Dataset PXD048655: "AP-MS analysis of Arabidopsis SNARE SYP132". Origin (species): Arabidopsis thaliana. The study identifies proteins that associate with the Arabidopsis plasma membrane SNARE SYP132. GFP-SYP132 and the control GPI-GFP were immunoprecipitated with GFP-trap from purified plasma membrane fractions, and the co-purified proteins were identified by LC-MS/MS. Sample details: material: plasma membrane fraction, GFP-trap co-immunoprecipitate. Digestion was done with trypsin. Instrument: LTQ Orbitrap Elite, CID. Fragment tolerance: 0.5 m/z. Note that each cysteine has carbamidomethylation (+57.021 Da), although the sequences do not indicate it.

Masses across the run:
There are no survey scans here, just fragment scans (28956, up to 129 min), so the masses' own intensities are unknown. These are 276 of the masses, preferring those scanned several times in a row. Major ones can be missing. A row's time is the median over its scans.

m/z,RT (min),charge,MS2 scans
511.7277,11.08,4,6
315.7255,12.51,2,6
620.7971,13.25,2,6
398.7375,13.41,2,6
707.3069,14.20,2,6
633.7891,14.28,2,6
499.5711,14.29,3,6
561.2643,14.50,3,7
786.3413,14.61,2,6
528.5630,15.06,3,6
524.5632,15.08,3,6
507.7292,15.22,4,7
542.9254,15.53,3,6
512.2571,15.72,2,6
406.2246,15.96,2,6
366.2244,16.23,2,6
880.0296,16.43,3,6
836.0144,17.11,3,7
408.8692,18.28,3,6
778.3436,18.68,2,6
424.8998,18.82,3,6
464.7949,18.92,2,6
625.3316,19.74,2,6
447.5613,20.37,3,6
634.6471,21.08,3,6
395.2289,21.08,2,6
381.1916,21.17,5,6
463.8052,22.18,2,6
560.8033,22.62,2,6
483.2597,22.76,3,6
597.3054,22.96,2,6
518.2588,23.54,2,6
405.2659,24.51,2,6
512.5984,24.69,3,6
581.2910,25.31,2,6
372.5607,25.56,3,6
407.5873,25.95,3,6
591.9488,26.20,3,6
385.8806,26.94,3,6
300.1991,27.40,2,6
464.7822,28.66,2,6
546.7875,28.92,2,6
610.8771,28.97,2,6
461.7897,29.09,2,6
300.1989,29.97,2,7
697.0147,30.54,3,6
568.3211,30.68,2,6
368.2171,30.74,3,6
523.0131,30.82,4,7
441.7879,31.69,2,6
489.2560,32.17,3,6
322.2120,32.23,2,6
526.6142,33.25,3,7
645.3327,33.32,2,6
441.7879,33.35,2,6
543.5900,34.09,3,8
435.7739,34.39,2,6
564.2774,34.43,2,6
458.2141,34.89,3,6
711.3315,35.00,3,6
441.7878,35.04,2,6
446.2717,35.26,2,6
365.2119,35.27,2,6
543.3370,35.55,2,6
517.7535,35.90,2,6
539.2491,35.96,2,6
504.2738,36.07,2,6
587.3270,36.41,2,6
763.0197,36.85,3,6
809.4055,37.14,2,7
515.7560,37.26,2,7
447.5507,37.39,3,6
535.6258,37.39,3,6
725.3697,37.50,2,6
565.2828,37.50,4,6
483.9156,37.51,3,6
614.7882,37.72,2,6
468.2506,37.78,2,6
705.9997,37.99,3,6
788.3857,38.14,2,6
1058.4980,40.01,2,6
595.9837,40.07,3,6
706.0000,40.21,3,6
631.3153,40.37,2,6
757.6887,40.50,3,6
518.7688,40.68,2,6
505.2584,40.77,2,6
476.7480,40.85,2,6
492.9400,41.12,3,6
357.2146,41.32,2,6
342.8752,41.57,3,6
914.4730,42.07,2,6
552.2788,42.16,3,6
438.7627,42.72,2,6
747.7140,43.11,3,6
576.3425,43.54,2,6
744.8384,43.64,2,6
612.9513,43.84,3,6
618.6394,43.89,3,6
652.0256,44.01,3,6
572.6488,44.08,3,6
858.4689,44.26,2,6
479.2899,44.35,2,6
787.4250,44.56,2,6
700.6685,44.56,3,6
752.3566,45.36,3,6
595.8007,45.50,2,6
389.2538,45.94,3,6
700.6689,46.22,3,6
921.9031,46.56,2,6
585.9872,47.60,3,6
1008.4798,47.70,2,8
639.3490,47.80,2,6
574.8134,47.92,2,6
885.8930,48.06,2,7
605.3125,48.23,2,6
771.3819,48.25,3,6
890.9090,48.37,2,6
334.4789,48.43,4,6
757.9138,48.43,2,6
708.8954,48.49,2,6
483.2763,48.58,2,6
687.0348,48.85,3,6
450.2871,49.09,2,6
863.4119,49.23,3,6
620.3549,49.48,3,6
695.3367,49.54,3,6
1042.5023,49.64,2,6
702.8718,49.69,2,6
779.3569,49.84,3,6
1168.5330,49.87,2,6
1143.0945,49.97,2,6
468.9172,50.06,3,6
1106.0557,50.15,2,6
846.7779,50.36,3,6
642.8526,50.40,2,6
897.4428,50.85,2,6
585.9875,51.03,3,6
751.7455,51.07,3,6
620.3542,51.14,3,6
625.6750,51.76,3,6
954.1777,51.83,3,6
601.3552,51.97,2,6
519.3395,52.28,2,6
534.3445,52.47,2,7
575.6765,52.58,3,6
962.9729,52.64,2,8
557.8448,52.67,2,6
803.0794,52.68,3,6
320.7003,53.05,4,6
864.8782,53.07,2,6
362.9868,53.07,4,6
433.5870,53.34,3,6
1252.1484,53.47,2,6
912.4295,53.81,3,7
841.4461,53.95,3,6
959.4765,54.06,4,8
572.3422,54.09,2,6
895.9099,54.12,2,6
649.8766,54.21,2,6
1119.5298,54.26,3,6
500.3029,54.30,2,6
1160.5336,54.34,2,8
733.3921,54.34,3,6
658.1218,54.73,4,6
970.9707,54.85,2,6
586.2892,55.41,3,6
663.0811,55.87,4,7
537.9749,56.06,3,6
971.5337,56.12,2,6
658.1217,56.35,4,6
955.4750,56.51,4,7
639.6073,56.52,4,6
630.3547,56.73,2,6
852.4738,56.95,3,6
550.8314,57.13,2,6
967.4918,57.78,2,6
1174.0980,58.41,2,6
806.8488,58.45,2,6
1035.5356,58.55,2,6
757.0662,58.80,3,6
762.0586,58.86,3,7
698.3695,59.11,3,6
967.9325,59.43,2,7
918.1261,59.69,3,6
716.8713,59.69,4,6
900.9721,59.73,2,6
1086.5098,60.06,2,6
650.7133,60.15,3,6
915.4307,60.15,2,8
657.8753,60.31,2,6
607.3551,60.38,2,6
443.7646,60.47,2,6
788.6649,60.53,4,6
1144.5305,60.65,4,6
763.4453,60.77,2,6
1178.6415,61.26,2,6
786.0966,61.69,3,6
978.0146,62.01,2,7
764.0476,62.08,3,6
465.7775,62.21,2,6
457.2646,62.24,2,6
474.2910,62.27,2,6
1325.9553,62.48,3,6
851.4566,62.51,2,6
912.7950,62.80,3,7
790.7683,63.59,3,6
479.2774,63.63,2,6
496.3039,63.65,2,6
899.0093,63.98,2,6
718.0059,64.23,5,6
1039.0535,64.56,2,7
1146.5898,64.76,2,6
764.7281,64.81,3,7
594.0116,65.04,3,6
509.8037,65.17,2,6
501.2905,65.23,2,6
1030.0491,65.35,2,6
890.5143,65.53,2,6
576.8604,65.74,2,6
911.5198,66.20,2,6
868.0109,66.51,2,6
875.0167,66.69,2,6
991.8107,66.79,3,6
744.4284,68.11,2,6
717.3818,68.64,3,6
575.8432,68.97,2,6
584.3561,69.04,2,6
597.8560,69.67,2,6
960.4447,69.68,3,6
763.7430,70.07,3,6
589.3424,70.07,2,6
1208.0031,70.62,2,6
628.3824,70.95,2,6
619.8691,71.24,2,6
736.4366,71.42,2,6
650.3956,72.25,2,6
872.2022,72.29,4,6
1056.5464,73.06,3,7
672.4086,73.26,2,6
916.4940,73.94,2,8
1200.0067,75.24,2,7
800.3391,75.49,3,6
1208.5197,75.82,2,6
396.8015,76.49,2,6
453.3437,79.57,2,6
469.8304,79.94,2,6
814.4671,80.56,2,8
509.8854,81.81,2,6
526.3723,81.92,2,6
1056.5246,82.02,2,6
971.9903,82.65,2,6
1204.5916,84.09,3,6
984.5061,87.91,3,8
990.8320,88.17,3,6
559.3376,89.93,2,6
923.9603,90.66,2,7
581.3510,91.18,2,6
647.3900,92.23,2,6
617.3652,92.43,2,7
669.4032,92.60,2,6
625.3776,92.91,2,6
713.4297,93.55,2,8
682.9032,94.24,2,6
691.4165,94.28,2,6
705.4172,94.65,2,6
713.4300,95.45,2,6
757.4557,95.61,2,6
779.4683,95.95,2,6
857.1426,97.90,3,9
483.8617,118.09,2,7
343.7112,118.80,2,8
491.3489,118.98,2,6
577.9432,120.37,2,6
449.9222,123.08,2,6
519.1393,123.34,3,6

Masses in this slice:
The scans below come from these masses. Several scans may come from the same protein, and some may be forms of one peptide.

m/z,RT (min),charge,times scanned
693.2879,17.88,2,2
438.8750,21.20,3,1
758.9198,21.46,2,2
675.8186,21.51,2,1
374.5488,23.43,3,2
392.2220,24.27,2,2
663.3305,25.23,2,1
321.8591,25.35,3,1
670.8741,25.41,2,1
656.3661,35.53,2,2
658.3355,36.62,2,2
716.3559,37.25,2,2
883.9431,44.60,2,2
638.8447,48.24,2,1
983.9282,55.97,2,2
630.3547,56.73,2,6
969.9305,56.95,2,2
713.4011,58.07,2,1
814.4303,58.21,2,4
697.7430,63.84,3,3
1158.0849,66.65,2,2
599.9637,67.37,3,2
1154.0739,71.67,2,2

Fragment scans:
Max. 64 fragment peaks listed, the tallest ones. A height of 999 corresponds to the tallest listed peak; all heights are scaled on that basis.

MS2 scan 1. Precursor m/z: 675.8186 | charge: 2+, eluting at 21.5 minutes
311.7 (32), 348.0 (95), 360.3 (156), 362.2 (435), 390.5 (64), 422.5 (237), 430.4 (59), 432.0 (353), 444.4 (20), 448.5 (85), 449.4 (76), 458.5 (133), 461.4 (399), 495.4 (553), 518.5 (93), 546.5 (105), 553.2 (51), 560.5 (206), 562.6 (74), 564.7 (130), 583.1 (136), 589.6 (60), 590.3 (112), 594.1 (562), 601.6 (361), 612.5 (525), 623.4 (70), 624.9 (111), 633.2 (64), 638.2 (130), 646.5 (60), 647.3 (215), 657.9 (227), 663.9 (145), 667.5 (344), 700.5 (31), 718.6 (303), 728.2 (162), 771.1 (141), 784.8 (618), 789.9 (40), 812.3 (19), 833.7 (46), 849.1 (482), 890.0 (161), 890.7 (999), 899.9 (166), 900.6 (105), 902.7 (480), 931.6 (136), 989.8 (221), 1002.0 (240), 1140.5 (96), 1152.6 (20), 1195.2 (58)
Peak assignments:
590.3 y6
718.6 y8 +AG
833.7 y9 +D
890.7 y10 +G
989.8 y11 +V
495.4 y11^2
362.2 b3 +CSN
461.4 b4 +V
518.5 b5 +G
633.2 b6 +D
700.5 y8-H2O
444.4 b4-NH3
ID: CSNVGDAGVSSVAK - 0.90
From: AT5g23340/MKD15_20 (MKD15.20, Q9FMW7)

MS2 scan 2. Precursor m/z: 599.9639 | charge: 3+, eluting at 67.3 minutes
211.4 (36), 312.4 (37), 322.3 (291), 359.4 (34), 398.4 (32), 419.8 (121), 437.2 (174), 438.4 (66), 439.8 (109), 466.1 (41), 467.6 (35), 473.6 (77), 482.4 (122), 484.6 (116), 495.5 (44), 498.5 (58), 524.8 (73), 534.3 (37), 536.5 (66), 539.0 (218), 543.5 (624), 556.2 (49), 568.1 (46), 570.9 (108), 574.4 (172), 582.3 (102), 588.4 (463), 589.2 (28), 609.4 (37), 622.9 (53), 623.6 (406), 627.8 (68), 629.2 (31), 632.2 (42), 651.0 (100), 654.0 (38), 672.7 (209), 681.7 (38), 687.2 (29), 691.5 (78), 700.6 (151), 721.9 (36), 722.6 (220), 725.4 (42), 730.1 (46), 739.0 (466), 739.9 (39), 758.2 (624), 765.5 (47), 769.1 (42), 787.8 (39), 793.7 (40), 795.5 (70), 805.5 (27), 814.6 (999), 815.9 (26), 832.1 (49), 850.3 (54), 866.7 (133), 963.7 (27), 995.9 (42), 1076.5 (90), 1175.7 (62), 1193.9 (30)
Peak assignments:
322.3 y2 +FR
437.2 y3 +D
536.5 y4 +V
623.6 y5 +S
312.4 y5^2
722.6 y6 +V
570.9 y10^2
651.0 y11^2 +C
700.6 y12^2 +V
758.2 y13^2 +D
814.6 y14^2 +L
498.5 b5
795.5 b7 +CD(+21.98)
866.7 b8 +A
963.7 b9 +P
482.4 b9^2
1076.5 b10 +L
539.0 b10^2
1175.7 b11 +V
588.4 b11^2
739.0 b14^2 +SVD
672.7 b13-H2O^2
438.4 y3 isotope
ID: GILDVCDAPLVSVDFR with a sodium ion in place of a proton (+21.982 Da); the site is not settled - 0.90
From: Glyceraldehyde-3-phosphate dehydrogenase GAPB, chloroplastic (GAPB, P25857)

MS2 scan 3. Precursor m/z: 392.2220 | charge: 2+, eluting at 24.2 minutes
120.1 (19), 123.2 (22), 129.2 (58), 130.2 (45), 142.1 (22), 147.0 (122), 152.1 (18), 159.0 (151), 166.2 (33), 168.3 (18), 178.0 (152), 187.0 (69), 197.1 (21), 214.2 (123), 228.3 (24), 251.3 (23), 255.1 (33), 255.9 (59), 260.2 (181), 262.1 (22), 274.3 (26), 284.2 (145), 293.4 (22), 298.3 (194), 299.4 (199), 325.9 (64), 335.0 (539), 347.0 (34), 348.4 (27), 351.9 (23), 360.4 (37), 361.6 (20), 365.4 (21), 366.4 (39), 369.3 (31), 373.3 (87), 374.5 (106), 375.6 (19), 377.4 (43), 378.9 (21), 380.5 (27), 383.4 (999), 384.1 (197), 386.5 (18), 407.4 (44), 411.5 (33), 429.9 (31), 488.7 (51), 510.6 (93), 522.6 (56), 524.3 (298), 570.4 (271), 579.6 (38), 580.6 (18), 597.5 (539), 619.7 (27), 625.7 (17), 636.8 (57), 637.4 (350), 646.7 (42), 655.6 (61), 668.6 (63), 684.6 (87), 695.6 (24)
Peak assignments:
147.0 y1 +K
260.2 y2 +L
373.3 y3 +L
510.6 y4 +H
597.5 y5 +S
299.4 y5^2
668.6 y6 +A
335.0 y6^2
274.3 b3 +N(+0.98)AS
524.3 b5 +HL
637.4 b6 +L
129.2 y1-H2O
159.0 a2
383.4 prec-H2O^2
384.1 prec-NH3^2
ID: N(+0.98)ASHLLK - 0.99
From: Glyceraldehyde-3-phosphate dehydrogenase GAPB, chloroplastic (GAPB, P25857)

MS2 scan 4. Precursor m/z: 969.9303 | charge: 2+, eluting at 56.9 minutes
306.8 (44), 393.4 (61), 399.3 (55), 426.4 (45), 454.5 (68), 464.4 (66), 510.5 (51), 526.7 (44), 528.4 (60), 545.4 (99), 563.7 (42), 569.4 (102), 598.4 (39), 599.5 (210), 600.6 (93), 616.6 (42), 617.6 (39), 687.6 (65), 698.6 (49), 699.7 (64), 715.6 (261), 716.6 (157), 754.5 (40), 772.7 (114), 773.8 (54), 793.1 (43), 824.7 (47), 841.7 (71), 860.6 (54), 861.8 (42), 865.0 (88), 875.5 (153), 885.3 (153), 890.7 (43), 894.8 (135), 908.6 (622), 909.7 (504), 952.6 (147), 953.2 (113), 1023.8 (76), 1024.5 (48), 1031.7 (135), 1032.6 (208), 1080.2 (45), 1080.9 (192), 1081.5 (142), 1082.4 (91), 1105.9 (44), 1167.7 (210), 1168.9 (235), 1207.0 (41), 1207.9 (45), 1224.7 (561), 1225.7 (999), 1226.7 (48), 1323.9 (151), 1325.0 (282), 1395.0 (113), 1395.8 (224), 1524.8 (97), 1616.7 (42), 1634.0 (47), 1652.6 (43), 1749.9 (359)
Peak assignments:
454.5 y3 +FCK
569.4 y4 +D
908.6 y7 +PLE
1023.8 y8 +D
1080.9 y9 +G
1167.7 y10 +S
1224.7 y11 +G
1323.9 y12 +V
1395.0 y13 +A
545.4 b5
616.6 b6 +A
715.6 b7 +V
772.7 b8 +G
1031.7 b11 +SGD
890.7 y7-H2O
1634.0 y16-H2O
528.4 b5-NH3
598.4 b6-H2O
754.5 b8-H2O
841.7 b9-H2O
687.6 a7
716.6 b7 isotope
773.8 b8 isotope
ID: W(+3.99)PGAEAVGSGDPLEDFCK - 0.85
From: Glyceraldehyde-3-phosphate dehydrogenase GAPB, chloroplastic (GAPB, P25857)

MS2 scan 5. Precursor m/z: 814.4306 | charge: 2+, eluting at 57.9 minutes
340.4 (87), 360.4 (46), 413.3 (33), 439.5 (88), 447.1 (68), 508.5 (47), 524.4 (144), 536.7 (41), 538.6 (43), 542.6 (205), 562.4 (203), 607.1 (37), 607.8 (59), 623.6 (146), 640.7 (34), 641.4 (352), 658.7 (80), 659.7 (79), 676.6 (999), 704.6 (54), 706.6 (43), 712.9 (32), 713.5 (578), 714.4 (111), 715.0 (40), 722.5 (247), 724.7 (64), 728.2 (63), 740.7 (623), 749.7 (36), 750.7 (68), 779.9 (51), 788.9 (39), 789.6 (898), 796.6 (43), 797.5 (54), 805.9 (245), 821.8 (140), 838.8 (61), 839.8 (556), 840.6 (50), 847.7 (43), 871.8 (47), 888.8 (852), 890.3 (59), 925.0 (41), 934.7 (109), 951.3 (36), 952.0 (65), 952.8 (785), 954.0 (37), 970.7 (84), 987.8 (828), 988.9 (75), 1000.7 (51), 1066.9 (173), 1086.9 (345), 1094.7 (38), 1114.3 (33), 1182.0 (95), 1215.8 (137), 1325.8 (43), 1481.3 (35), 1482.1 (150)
Peak assignments:
562.4 y6
676.6 y7 +N
789.6 y8 +L
888.8 y9 +V
987.8 y10 +V
1086.9 y11 +V
1215.8 y12 +E
713.5 y14^2 +PL
542.6 b5
641.4 b6 +V
740.7 b7 +V
839.8 b8 +V
952.8 b9 +L
1066.9 b10 +N
1182.0 b11 +D
1482.1 b15
658.7 y7-H2O
871.8 y9-NH3
524.4 b5-H2O
623.6 b6-H2O
821.8 b8-H2O
934.7 b9-H2O
805.9 prec-H2O^2
840.6 b8 isotope
954.0 b9 isotope
988.9 y10 isotope
ID: DSPLEVVVLNDSGGVK - 0.99
From: Glyceraldehyde-3-phosphate dehydrogenase GAPB, chloroplastic (GAPB, P25857)

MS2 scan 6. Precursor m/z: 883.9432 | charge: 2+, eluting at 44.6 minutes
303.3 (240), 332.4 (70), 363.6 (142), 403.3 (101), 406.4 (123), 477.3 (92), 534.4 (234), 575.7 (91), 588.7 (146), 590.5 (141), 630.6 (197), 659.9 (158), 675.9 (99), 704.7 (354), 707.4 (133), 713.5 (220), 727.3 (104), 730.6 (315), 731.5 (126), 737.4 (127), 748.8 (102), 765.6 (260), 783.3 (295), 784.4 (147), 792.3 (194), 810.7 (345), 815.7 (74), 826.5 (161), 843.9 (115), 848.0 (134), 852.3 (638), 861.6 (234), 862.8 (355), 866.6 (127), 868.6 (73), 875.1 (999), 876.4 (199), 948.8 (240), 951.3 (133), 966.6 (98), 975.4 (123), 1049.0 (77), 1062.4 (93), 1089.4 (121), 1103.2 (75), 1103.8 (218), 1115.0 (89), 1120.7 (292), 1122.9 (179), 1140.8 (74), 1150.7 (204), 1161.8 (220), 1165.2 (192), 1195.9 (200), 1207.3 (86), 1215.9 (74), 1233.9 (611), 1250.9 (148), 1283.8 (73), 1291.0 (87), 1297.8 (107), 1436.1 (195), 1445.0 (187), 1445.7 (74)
Peak assignments:
477.3 y5
534.4 y6 +G
704.7 y8 +GI
948.8 y10 +LM
1122.9 y12 +SS
590.5 y13^2 +G
1250.9 y14 +A
1436.1 y16 +AN
792.3 y17^2 +M(+15.99)
332.4 b3 +AIM(+15.99)
403.3 b4 +A
588.7 b6 +NA
1120.7 b12
1233.9 b13 +I
1291.0 b14 +G
630.6 y7-NH3
1161.8 y13-H2O
1103.8 b12-NH3
1215.9 b13-H2O
1445.0 b16-H2O
1445.7 b16-NH3
875.1 prec-H2O^2
ID: AIM(+15.99)ANAGSSLMGIGTATGK - 0.99
From: Cell division protein FtsZ homolog 2-1, chloroplastic (FTSZ2-1, O82533) (or a close relative)

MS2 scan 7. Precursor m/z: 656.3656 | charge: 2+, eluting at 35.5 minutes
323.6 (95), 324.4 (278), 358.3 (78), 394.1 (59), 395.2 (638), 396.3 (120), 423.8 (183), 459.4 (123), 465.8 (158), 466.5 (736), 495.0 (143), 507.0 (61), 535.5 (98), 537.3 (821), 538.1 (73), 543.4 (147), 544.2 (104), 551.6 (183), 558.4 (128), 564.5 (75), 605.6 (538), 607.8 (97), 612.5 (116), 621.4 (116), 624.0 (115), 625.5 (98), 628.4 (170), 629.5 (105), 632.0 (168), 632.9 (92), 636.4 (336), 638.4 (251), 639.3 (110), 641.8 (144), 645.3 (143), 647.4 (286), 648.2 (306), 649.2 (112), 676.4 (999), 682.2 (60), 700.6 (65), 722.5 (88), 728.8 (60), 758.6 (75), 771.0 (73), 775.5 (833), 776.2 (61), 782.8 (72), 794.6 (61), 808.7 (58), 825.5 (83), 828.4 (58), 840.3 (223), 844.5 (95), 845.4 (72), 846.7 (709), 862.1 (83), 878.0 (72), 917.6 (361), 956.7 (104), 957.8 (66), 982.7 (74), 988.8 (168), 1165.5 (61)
Peak assignments:
605.6 y5
676.4 y6 +A
775.5 y7 +V
846.7 y8 +A
423.8 y8^2
917.6 y9 +A
459.4 y9^2
988.8 y10 +A
495.0 y10^2
551.6 y11^2 +I
324.4 b3 +(-17.03)-QVI
395.2 b4 +A
466.5 b5 +A
537.3 b6 +A
636.4 b7 +V
794.6 b9 +AS
1165.5 b12 +NKE
758.6 y7-NH3
828.4 y8-H2O
647.4 prec-H2O^2
396.3 b4 isotope
ID: (-17.03)-QVIAAAVASNKEK - 0.99
From: OVARIAN TUMOR DOMAIN-containing deubiquitinating enzyme 2 (OTU2, Q9LPT6)

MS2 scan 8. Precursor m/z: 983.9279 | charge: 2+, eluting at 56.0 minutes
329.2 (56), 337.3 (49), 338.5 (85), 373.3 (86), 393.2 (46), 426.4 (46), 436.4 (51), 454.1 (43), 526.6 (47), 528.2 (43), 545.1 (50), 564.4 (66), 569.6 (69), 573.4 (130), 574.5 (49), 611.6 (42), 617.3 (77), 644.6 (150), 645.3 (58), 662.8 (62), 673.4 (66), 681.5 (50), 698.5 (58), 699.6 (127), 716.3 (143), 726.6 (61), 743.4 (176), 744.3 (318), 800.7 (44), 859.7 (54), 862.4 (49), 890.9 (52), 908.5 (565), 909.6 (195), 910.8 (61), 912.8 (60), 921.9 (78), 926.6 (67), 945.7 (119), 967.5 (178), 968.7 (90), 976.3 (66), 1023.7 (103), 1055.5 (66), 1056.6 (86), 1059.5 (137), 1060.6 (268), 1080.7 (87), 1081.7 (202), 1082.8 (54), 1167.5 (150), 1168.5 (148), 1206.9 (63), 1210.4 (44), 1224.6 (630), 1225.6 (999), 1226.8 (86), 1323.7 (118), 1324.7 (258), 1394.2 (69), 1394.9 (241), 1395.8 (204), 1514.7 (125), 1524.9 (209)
Against scan 4, this peptide measures about 28.00 Da heavier. The peaks in common include that scan's y7, y8, y9, y10, y11, y12 and y13. Shifted by that mass: that scan's b5 to 573.4, b6 to 644.6, b7 to 743.4, b11 to 1059.5.
Peak assignments:
698.5 y5
908.5 y7 +PL
1023.7 y8 +D
1080.7 y9 +G
1167.5 y10 +S
1224.6 y11 +G
1323.7 y12 +V
1394.9 y13 +A
373.3 b3 +W(+31.99)PG
573.4 b5 +AE
644.6 b6 +A
743.4 b7 +V
1059.5 b11
436.4 y3-H2O
426.4 b4-H2O
926.6 b10-H2O
574.5 b5 isotope
909.6 y7 isotope
1395.8 y13 isotope
ID: W(+31.99)PGAEAVGSGDPLEDFCK - 0.65
From: Glyceraldehyde-3-phosphate dehydrogenase GAPB, chloroplastic (GAPB, P25857), if the peptide is right

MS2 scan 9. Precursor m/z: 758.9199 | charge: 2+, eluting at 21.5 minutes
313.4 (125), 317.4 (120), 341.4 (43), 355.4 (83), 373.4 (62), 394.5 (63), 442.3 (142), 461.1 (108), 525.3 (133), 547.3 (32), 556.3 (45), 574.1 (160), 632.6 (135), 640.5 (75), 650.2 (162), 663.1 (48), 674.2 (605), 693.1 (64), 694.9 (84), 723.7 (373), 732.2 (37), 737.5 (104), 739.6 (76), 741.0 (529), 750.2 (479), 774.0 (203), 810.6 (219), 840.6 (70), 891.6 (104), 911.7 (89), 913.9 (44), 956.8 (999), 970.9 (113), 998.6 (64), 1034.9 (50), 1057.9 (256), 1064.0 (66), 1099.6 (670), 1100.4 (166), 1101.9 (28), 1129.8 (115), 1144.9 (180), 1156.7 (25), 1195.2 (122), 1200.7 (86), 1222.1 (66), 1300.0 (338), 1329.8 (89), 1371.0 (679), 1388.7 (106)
Peak assignments:
317.4 y3 +VAK
956.8 y9
1057.9 y10 +T
1144.9 y11 +S
674.2 y13^2 +TT
723.7 y14^2 +V
373.4 b4
913.9 b9
970.9 b10 +G
1099.6 b11 +E
1200.7 b12 +T
1300.0 b13 +V
1371.0 b14 +A
355.4 b4-H2O
442.3 b5-H2O
640.5 b7-H2O
739.6 b8-H2O
750.2 prec-H2O^2
1100.4 b11 isotope
ID: AVTTSTPVRGETVAK - 0.99
From: Glyceraldehyde-3-phosphate dehydrogenase GAPB, chloroplastic (GAPB, P25857)

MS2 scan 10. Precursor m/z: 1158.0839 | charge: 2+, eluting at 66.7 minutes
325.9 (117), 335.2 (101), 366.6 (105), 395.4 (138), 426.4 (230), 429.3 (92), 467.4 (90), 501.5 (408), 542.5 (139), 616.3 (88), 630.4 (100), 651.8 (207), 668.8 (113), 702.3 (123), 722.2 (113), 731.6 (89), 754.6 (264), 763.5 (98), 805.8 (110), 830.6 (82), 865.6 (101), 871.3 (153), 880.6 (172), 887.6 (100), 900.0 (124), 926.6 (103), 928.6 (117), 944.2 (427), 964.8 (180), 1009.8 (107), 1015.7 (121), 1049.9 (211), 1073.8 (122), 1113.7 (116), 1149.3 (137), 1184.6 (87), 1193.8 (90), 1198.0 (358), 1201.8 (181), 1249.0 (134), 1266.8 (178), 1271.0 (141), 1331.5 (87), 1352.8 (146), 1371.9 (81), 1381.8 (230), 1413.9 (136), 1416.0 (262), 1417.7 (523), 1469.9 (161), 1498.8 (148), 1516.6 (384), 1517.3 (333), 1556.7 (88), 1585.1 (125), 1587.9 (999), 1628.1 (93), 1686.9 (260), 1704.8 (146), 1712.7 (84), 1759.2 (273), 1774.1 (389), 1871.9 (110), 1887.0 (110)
Peak assignments:
501.5 y5
630.4 y6 +E
731.6 y7 +T
1266.8 y12
1417.7 y13 +E(+21.98)
1516.6 y14 +V
1587.9 y15 +A
1686.9 y16 +V
1774.1 y17 +S
887.6 y17^2
1887.0 y18 +I
944.2 y18^2
429.3 b4
542.5 b5 +I
1049.9 b10
1193.8 b12 +SG
1469.9 b14 +EF
1585.1 b15 +D
1871.9 b18 +TEG
426.4 y4-H2O
1498.8 y14-H2O
880.6 b9-H2O
1149.3 prec-H2O^2
ID: IISDISVAVESGEFDTEGLLAK with a sodium ion in place of a proton (+21.982 Da) (unlocalised) - 0.90
From: ACT domain-containing protein ACR11 (ACR11, Q9FZ47)

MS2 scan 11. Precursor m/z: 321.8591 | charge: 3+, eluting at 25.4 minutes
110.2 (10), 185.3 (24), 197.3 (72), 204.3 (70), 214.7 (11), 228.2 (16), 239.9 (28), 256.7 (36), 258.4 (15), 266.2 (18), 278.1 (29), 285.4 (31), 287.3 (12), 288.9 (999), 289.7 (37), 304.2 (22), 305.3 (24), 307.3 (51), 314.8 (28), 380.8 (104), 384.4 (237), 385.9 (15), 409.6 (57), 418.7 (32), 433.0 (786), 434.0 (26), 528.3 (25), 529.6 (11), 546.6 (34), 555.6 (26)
Peak assignments:
204.3 y2 +GK
555.6 y5 +VHN(+0.98)
384.4 y7^2 +VL
433.0 y8^2 +P
288.9 y8^3
197.3 b2 +VP
380.8 b7^2
ID: VPVLVHN(+0.98)GK - 0.90
From: Glutathione S-transferase U5 (GSTU5, P46421) (or a close relative)

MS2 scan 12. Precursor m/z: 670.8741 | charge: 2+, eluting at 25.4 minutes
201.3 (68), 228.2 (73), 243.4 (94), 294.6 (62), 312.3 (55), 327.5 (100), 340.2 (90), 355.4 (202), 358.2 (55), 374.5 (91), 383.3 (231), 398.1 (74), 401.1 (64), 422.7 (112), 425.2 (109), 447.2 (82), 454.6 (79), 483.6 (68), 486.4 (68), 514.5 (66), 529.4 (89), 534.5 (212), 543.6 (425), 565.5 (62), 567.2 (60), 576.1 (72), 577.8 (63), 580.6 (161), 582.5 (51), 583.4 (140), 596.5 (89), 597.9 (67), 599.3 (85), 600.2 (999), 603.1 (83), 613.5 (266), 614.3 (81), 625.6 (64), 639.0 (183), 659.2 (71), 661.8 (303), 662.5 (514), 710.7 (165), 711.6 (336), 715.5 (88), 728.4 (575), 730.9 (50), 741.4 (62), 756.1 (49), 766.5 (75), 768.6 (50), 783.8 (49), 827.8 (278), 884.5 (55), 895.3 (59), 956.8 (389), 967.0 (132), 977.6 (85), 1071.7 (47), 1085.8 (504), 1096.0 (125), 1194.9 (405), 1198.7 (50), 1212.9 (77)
Peak assignments:
374.5 y3 +KVK
728.4 y6 +QPE
827.8 y7 +V
956.8 y8 +E
1085.8 y9 +E
543.6 y9^2
1198.7 y10 +I
600.2 y10^2
514.5 b5
613.5 b6 +V
741.4 b7 +Q
1096.0 b10 +PEK
1194.9 b11 +V
582.5 y5-H2O
583.4 y5-NH3
710.7 y6-H2O
711.6 y6-NH3
534.5 y9-H2O^2
661.8 prec-H2O^2
ID: AAIEEVQPEKVK - 0.99
From: Probable cytosolic oligopeptidase A (CYOP, Q949P2)

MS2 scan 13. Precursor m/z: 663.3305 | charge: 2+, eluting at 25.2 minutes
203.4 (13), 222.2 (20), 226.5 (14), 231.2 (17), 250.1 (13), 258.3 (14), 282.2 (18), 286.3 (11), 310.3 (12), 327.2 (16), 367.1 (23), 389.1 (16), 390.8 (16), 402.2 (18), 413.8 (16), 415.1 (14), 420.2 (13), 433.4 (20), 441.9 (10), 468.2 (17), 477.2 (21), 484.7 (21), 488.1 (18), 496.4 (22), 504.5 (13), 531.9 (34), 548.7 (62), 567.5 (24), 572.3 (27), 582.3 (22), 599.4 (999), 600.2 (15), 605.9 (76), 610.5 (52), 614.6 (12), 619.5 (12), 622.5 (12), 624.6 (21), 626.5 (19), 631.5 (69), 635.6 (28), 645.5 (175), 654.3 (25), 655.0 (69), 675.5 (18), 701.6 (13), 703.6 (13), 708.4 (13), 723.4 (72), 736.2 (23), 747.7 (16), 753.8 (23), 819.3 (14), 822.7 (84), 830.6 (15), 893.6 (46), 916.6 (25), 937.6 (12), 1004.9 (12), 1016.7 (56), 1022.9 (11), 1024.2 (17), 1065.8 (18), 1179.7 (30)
Peak assignments:
496.4 y4
624.6 y5 +K
723.4 y6 +V
822.7 y7 +V
893.6 y8 +A
605.9 y11^2 +STE
433.4 b4
1016.7 b10
1179.7 b11 +Y
ID: DSTEAVVKGEYK - 0.99
From: D-lactate dehydrogenase [cytochrome], mitochondrial (DLD, Q94AX4)

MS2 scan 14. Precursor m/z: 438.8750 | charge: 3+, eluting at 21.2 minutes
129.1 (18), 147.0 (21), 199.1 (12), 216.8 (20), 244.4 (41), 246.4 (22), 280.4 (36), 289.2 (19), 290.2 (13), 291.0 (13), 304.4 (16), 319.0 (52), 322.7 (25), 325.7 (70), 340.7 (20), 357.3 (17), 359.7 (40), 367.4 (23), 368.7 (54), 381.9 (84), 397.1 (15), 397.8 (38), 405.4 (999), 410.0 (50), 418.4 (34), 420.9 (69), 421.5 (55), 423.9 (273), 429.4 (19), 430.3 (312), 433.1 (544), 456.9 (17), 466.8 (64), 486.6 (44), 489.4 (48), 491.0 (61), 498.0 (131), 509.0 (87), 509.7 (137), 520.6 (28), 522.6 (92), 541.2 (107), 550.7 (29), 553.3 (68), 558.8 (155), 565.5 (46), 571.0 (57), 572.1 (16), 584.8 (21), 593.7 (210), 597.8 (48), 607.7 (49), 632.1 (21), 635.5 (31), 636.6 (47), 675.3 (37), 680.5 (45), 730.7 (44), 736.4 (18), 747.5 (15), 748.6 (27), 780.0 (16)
Peak assignments:
340.7 y5^2
509.7 y8^2 +SHI
558.8 y9^2 +V
405.4 y10^3 +P
635.5 b6
736.4 b7 +T
368.7 b7^2
571.0 b10^2 +ECD
ID: TPVSHITECDR - 0.99
From: Ornithine aminotransferase, mitochondrial (DELTA-OAT, Q9FNK4)

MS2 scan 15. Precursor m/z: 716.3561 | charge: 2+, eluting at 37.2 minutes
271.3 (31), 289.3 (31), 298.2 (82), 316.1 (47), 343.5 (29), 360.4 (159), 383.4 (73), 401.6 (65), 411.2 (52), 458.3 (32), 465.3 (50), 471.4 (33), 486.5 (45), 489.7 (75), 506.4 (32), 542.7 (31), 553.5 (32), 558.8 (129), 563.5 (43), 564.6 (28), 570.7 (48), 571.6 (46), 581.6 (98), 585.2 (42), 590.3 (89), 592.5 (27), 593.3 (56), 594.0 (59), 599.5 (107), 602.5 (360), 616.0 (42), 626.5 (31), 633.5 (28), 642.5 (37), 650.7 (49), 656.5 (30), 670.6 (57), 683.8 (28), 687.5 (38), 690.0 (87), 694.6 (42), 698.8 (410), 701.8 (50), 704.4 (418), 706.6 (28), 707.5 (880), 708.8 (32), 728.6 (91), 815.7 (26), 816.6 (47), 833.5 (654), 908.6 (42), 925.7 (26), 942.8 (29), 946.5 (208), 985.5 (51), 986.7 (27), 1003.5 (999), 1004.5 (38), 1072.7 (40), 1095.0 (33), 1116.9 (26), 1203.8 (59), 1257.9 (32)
Peak assignments:
289.3 y2 +NR
360.4 y3 +A
590.3 y5 +TE
704.4 y6 +N
833.5 y7 +E
946.5 y8 +L
1003.5 y9 +G
558.8 y10^2 +I
1203.8 y11 +S
602.5 y11^2
486.5 b5
599.5 b6 +L
728.6 b7 +E
1072.7 b10 +NTE
1257.9 b12 +AN
271.3 y2-H2O
471.4 y4-H2O
687.5 y6-NH3
816.6 y7-NH3
298.2 b3-H2O
581.6 b6-H2O
925.7 b9-H2O
707.5 prec-H2O^2
1004.5 y9 isotope
ID: LDSIGLENTEANR - 0.99
From: Fructose-bisphosphate aldolase 2, chloroplastic (FBA2, Q944G9)

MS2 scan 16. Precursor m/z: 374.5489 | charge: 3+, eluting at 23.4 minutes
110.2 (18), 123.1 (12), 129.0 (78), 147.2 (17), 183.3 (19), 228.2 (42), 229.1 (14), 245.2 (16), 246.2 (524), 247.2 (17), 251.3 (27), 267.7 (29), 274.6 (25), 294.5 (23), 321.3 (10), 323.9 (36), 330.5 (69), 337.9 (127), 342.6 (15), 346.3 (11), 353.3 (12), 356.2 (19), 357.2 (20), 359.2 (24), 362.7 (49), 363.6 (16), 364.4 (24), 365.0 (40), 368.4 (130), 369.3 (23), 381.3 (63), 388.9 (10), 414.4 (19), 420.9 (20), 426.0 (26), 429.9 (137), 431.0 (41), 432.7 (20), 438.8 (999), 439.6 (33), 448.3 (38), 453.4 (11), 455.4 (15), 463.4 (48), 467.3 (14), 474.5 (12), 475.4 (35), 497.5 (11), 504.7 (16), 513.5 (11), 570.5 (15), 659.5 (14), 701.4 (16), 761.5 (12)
Peak assignments:
246.2 y2 +AR
463.4 b4
438.8 b8^2
228.2 y2-H2O
429.9 b8-H2O^2
ID: IFTTQLATAR - 0.90
From: E3 ubiquitin-protein ligase UPL6 (UPL6, Q8RWB8)

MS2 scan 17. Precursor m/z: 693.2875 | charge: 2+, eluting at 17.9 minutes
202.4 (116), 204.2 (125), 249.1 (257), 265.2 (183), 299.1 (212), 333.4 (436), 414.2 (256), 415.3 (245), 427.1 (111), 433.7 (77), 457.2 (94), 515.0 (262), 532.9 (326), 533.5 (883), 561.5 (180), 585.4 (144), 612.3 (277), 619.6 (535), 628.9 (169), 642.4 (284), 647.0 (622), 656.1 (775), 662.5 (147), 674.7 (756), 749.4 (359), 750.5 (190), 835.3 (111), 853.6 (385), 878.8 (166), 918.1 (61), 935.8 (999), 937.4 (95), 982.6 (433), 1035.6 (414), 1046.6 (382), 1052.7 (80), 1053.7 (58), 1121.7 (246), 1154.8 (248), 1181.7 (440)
Peak assignments:
333.4 y3 +KEG
533.5 y5 +EA
662.5 y6 +E
749.4 y7 +S
878.8 y8 +E
935.8 y9 +G
532.9 y10^2 +E
1121.7 y11 +G
561.5 y11^2
265.2 b2 +YT
853.6 b8
982.6 b9 +E
1181.7 b11 +AK
656.1 b12^2 +E
1035.6 b10-H2O
750.5 y7 isotope
ID: YTGEGESEEAKEG - 0.99
From: Fructose-bisphosphate aldolase 2, chloroplastic (FBA2, Q944G9) (or a close relative)

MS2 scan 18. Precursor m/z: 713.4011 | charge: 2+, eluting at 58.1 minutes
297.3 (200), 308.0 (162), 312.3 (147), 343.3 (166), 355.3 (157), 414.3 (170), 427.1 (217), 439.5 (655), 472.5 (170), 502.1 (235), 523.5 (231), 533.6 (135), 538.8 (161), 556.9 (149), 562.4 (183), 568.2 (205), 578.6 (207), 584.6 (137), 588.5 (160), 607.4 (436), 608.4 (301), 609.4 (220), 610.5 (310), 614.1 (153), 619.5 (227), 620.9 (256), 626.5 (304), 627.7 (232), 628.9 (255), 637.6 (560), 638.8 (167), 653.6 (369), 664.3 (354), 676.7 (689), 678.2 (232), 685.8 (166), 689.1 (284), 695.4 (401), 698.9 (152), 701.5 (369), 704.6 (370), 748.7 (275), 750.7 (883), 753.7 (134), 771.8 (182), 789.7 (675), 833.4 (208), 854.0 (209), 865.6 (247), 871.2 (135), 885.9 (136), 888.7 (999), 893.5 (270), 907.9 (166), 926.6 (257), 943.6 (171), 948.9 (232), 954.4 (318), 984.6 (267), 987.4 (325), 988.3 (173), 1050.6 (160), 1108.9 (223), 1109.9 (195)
Compared with scan 5, this peptide measures about 202.06 Da lighter. Shared peaks include that scan's y6, y7, y8 and y9. Shifted by that mass: that scan's b6 to 439.5 (b4 here), b8 to 637.6 (b6 here), b9 to 750.7 (b7 here).
Peak assignments:
562.4 y6
676.7 y7 +N
789.7 y8 +L
888.7 y9 +V
439.5 b4
637.6 b6 +VV
750.7 b7 +L
619.5 b6-H2O
704.6 prec-H2O^2
638.8 b6 isotope
ID: PLEVVVLNDSGGVK - 0.60
From: Glyceraldehyde-3-phosphate dehydrogenase GAPB, chloroplastic (GAPB, P25857), if the peptide is right

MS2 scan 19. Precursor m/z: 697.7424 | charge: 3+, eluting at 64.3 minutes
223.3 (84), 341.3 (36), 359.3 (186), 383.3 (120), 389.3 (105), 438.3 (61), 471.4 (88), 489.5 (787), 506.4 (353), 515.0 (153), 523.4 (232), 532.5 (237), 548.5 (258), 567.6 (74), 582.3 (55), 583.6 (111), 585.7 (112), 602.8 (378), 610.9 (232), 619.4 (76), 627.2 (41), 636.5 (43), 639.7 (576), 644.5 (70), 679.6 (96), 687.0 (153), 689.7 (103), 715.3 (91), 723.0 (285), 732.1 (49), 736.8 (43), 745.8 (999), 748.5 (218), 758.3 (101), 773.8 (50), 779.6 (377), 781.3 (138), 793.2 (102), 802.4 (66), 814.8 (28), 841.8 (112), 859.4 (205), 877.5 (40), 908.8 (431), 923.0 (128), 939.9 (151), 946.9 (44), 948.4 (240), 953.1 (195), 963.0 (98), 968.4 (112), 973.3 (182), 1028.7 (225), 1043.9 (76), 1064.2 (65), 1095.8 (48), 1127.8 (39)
Peak assignments:
489.5 y4
602.8 y5 +I
814.8 y7 +LV
1028.7 y9 +VD
515.0 y9^2
1127.8 y10 +V
567.6 b5
877.5 b8 +PNV
532.5 b10^2 +SV
582.3 b11^2 +V
639.7 b12^2 +D
745.8 b14^2 +LV
802.4 b15^2 +I
859.4 b16^2 +N
908.8 b17^2 +V
973.3 b18^2 +E
471.4 y4-H2O
687.0 b13-H2O^2
736.8 b14-H2O^2
793.2 b15-H2O^2
ID: LRVPTPNVSVVDLVINVEK - 0.99
From: Glyceraldehyde-3-phosphate dehydrogenase GAPB, chloroplastic (GAPB, P25857)

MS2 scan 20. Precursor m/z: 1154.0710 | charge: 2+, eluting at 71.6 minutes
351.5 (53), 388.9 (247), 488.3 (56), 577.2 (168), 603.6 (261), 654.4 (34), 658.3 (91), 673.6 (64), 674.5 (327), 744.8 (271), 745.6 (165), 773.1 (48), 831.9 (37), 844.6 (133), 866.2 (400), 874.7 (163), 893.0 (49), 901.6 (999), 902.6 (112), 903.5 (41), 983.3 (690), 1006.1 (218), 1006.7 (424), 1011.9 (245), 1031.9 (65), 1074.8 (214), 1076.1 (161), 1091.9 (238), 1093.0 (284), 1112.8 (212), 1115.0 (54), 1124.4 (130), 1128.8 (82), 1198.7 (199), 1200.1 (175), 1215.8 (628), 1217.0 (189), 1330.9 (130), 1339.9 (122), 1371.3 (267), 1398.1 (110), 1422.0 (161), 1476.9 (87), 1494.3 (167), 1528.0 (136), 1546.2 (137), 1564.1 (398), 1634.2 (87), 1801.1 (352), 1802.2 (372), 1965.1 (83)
Peak assignments:
577.2 y5
674.5 y6 +P
1006.7 y9 +NFA
1330.9 y12 +NPL
1802.2 y17
901.6 y17^2
1965.1 y18 +Y
983.3 y18^2
1011.9 y19^2 +G
603.6 b6
1091.9 b11
1634.2 b16
874.7 y8-H2O
1198.7 y11-H2O
488.3 b5-H2O
1074.8 b11-NH3
ID: GEVGYPGGIFNPLNFAPTQ(+0.98)EAK - 0.70; else GEVGYPGGIFNPLN(+0.98)FAPTQEAK - 0.05
These differ only in where the modification sits.
From: Chlorophyll a-b binding protein 4, chloroplastic (LHCA4, P27521), if the peptide is right

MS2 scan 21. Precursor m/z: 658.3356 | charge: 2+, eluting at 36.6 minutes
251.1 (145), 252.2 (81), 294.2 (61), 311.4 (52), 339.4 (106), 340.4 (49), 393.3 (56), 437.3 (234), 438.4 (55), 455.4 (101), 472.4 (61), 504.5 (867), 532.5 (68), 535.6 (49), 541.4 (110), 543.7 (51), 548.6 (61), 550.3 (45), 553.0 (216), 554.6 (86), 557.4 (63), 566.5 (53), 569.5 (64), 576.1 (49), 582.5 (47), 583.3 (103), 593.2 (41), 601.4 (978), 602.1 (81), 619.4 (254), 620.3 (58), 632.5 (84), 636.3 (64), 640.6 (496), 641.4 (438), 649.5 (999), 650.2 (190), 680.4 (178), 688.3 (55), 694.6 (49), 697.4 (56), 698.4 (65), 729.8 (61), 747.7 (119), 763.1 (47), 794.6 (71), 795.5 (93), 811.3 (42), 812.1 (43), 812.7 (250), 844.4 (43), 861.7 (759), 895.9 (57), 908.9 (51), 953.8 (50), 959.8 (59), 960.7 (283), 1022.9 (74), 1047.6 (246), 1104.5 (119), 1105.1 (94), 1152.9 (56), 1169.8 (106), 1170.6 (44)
Peak assignments:
294.2 y2 +FK
504.5 y4 +PI
619.4 y5 +D
747.7 y6 +Q
861.7 y7 +N
960.7 y8 +V
1047.6 y9 +S
553.0 y10^2 +G
601.4 y11^2 +P
455.4 b5
569.5 b6 +N
697.4 b7 +Q
812.7 b8 +D
1169.8 b11 +PIF
339.4 b4-NH3
437.3 b5-H2O
680.4 b7-NH3
794.6 b8-H2O
795.5 b8-NH3
541.4 a6
649.5 prec-H2O^2
620.3 y5 isotope
ID: NPGSVNQDPIFK - 0.99
From: Chlorophyll a-b binding protein 4, chloroplastic (LHCA4, P27521)

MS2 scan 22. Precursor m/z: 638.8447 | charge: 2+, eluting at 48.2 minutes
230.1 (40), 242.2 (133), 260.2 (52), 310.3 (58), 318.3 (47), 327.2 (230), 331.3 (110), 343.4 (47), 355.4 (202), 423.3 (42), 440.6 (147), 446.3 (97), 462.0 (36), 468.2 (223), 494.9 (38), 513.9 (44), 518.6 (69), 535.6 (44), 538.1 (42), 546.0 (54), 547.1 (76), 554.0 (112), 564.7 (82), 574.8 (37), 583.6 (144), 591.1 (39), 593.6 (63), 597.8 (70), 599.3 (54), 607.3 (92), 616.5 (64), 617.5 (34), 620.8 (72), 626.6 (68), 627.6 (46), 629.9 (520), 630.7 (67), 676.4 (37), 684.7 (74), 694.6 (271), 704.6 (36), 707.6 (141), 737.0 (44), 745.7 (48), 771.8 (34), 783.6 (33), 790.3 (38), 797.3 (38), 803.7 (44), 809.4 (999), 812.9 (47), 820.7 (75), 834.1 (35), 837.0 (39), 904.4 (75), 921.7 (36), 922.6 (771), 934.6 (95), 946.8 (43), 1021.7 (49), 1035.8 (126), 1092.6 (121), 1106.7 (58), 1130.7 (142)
Peak assignments:
260.2 y2 +LK
331.3 y3 +A
446.3 y4 +N(+0.98)
593.6 y5 +M(+15.99)
694.6 y6 +T
809.4 y7 +D
922.6 y8 +L
462.0 y8^2
1035.8 y9 +L
1106.7 y10 +A
554.0 y10^2
242.2 b3 +LGA
355.4 b4 +L
468.2 b5 +L
583.6 b6 +D
684.7 b7 +T
946.8 b9 +M(+15.99)N(+0.98)
1130.7 b11 +AL
676.4 y6-H2O
327.2 a4
440.6 a5
629.9 prec-H2O^2
ID: LGALLDTM(+15.99)N(+0.98)ALK - 0.99
From: ACT domain-containing protein ACR11 (ACR11, Q9FZ47)

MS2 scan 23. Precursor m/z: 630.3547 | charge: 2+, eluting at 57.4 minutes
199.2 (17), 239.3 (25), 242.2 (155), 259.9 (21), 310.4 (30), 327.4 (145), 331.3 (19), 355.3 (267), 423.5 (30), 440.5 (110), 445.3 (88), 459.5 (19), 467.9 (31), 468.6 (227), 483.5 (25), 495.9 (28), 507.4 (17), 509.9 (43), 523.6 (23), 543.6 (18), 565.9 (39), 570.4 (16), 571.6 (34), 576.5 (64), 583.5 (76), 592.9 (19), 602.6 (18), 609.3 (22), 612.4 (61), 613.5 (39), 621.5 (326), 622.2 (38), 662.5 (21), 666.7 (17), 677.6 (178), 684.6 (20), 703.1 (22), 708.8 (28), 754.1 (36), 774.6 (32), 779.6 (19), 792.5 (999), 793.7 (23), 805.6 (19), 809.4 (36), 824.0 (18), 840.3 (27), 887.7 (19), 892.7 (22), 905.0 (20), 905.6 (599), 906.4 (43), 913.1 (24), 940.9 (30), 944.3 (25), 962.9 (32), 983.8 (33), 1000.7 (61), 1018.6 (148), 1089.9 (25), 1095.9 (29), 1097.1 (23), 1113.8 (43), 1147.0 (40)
Relative to scan 22, the neutral mass is about 16.98 Da lighter. Shared peaks include that scan's b3, b4, b5, b6 and b7. Shifted by that mass: scan 22's b11 to 1113.8, y5 to 576.5, y6 to 677.6, y7 to 792.5, y8 to 905.6.
Peak assignments:
445.3 y4
576.5 y5 +M
677.6 y6 +T
792.5 y7 +D
905.6 y8 +L
1018.6 y9 +L
509.9 y9^2
1089.9 y10 +A
1147.0 y11 +G
242.2 b3 +LGA
355.3 b4 +L
468.6 b5 +L
583.5 b6 +D
684.6 b7 +T
1113.8 b11
774.6 y7-H2O
983.8 b10-NH3
1095.9 b11-H2O
327.4 a4
440.5 a5
621.5 prec-H2O^2
906.4 y8 isotope
ID: LGALLDTMNALK - 0.99
From: ACT domain-containing protein ACR11 (ACR11, Q9FZ47)

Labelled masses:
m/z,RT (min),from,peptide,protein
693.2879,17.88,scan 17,YTGEGESEEAKEG,FBA2 (or a close relative)
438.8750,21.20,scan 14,TPVSHITECDR,DELTA-OAT
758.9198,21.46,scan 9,AVTTSTPVRGETVAK,GAPB
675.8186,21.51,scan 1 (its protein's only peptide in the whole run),CSNVGDAGVSSVAK,MKD15.20 (rests on one peptide)
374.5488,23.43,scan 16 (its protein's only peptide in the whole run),IFTTQLATAR,UPL6 (rests on one peptide)
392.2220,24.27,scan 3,N(+0.98)ASHLLK,GAPB
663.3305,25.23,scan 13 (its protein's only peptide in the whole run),DSTEAVVKGEYK,DLD (rests on one peptide)
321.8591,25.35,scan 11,VPVLVHN(+0.98)GK,GSTU5 (or a close relative)
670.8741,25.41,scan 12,AAIEEVQPEKVK,CYOP
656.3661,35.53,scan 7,(-17.03)-QVIAAAVASNKEK,OTU2
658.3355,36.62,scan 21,NPGSVNQDPIFK,LHCA4
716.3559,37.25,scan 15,LDSIGLENTEANR,FBA2
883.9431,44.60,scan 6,AIM(+15.99)ANAGSSLMGIGTATGK,FTSZ2-1 (or a close relative)
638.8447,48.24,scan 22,LGALLDTM(+15.99)N(+0.98)ALK,ACR11
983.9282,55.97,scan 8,W(+31.99)PGAEAVGSGDPLEDFCK (uncertain),"GAPB, if the peptide is right"
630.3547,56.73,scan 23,LGALLDTMNALK,ACR11
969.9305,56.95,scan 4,W(+3.99)PGAEAVGSGDPLEDFCK,GAPB
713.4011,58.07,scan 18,PLEVVVLNDSGGVK (uncertain),"GAPB, if the peptide is right"
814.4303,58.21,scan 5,DSPLEVVVLNDSGGVK,GAPB
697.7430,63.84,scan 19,LRVPTPNVSVVDLVINVEK,GAPB
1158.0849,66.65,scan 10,"IISDISVAVESGEFDTEGLLAK, carrying a sodium ion in place of a proton (+21.982 Da) at an undetermined site",ACR11
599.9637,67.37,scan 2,"GILDVCDAPLVSVDFR and a sodium ion in place of a proton (+21.982 Da), position not fixed by the fragments",GAPB
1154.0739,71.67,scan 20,GEVGYPGGIFNPLNFAPTQ(+0.98)EAK (uncertain),"LHCA4, if the peptide is right"

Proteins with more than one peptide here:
- Scans 2, 3, 4, 5, 9 and 19: 6 peptides of Glyceraldehyde-3-phosphate dehydrogenase GAPB, chloroplastic (GAPB, P25857). These scans cover residues 67-81, 105-127, 315-333, 355-370 and 418-435 of its 447 residues. Scans 8 and 18 may belong here too.
- Scans 10, 22 and 23: 2 peptides of ACT domain-containing protein ACR11 (ACR11, Q9FZ47). These scans cover residues 107-118 and 231-252 of its 290 residues.
- Scans 15 and 17: 2 peptides of Fructose-bisphosphate aldolase 2, chloroplastic (FBA2, Q944G9). These scans cover residues 83-95 and 378-390 of its 398 residues. 1 of the peptides could also come from a close relative.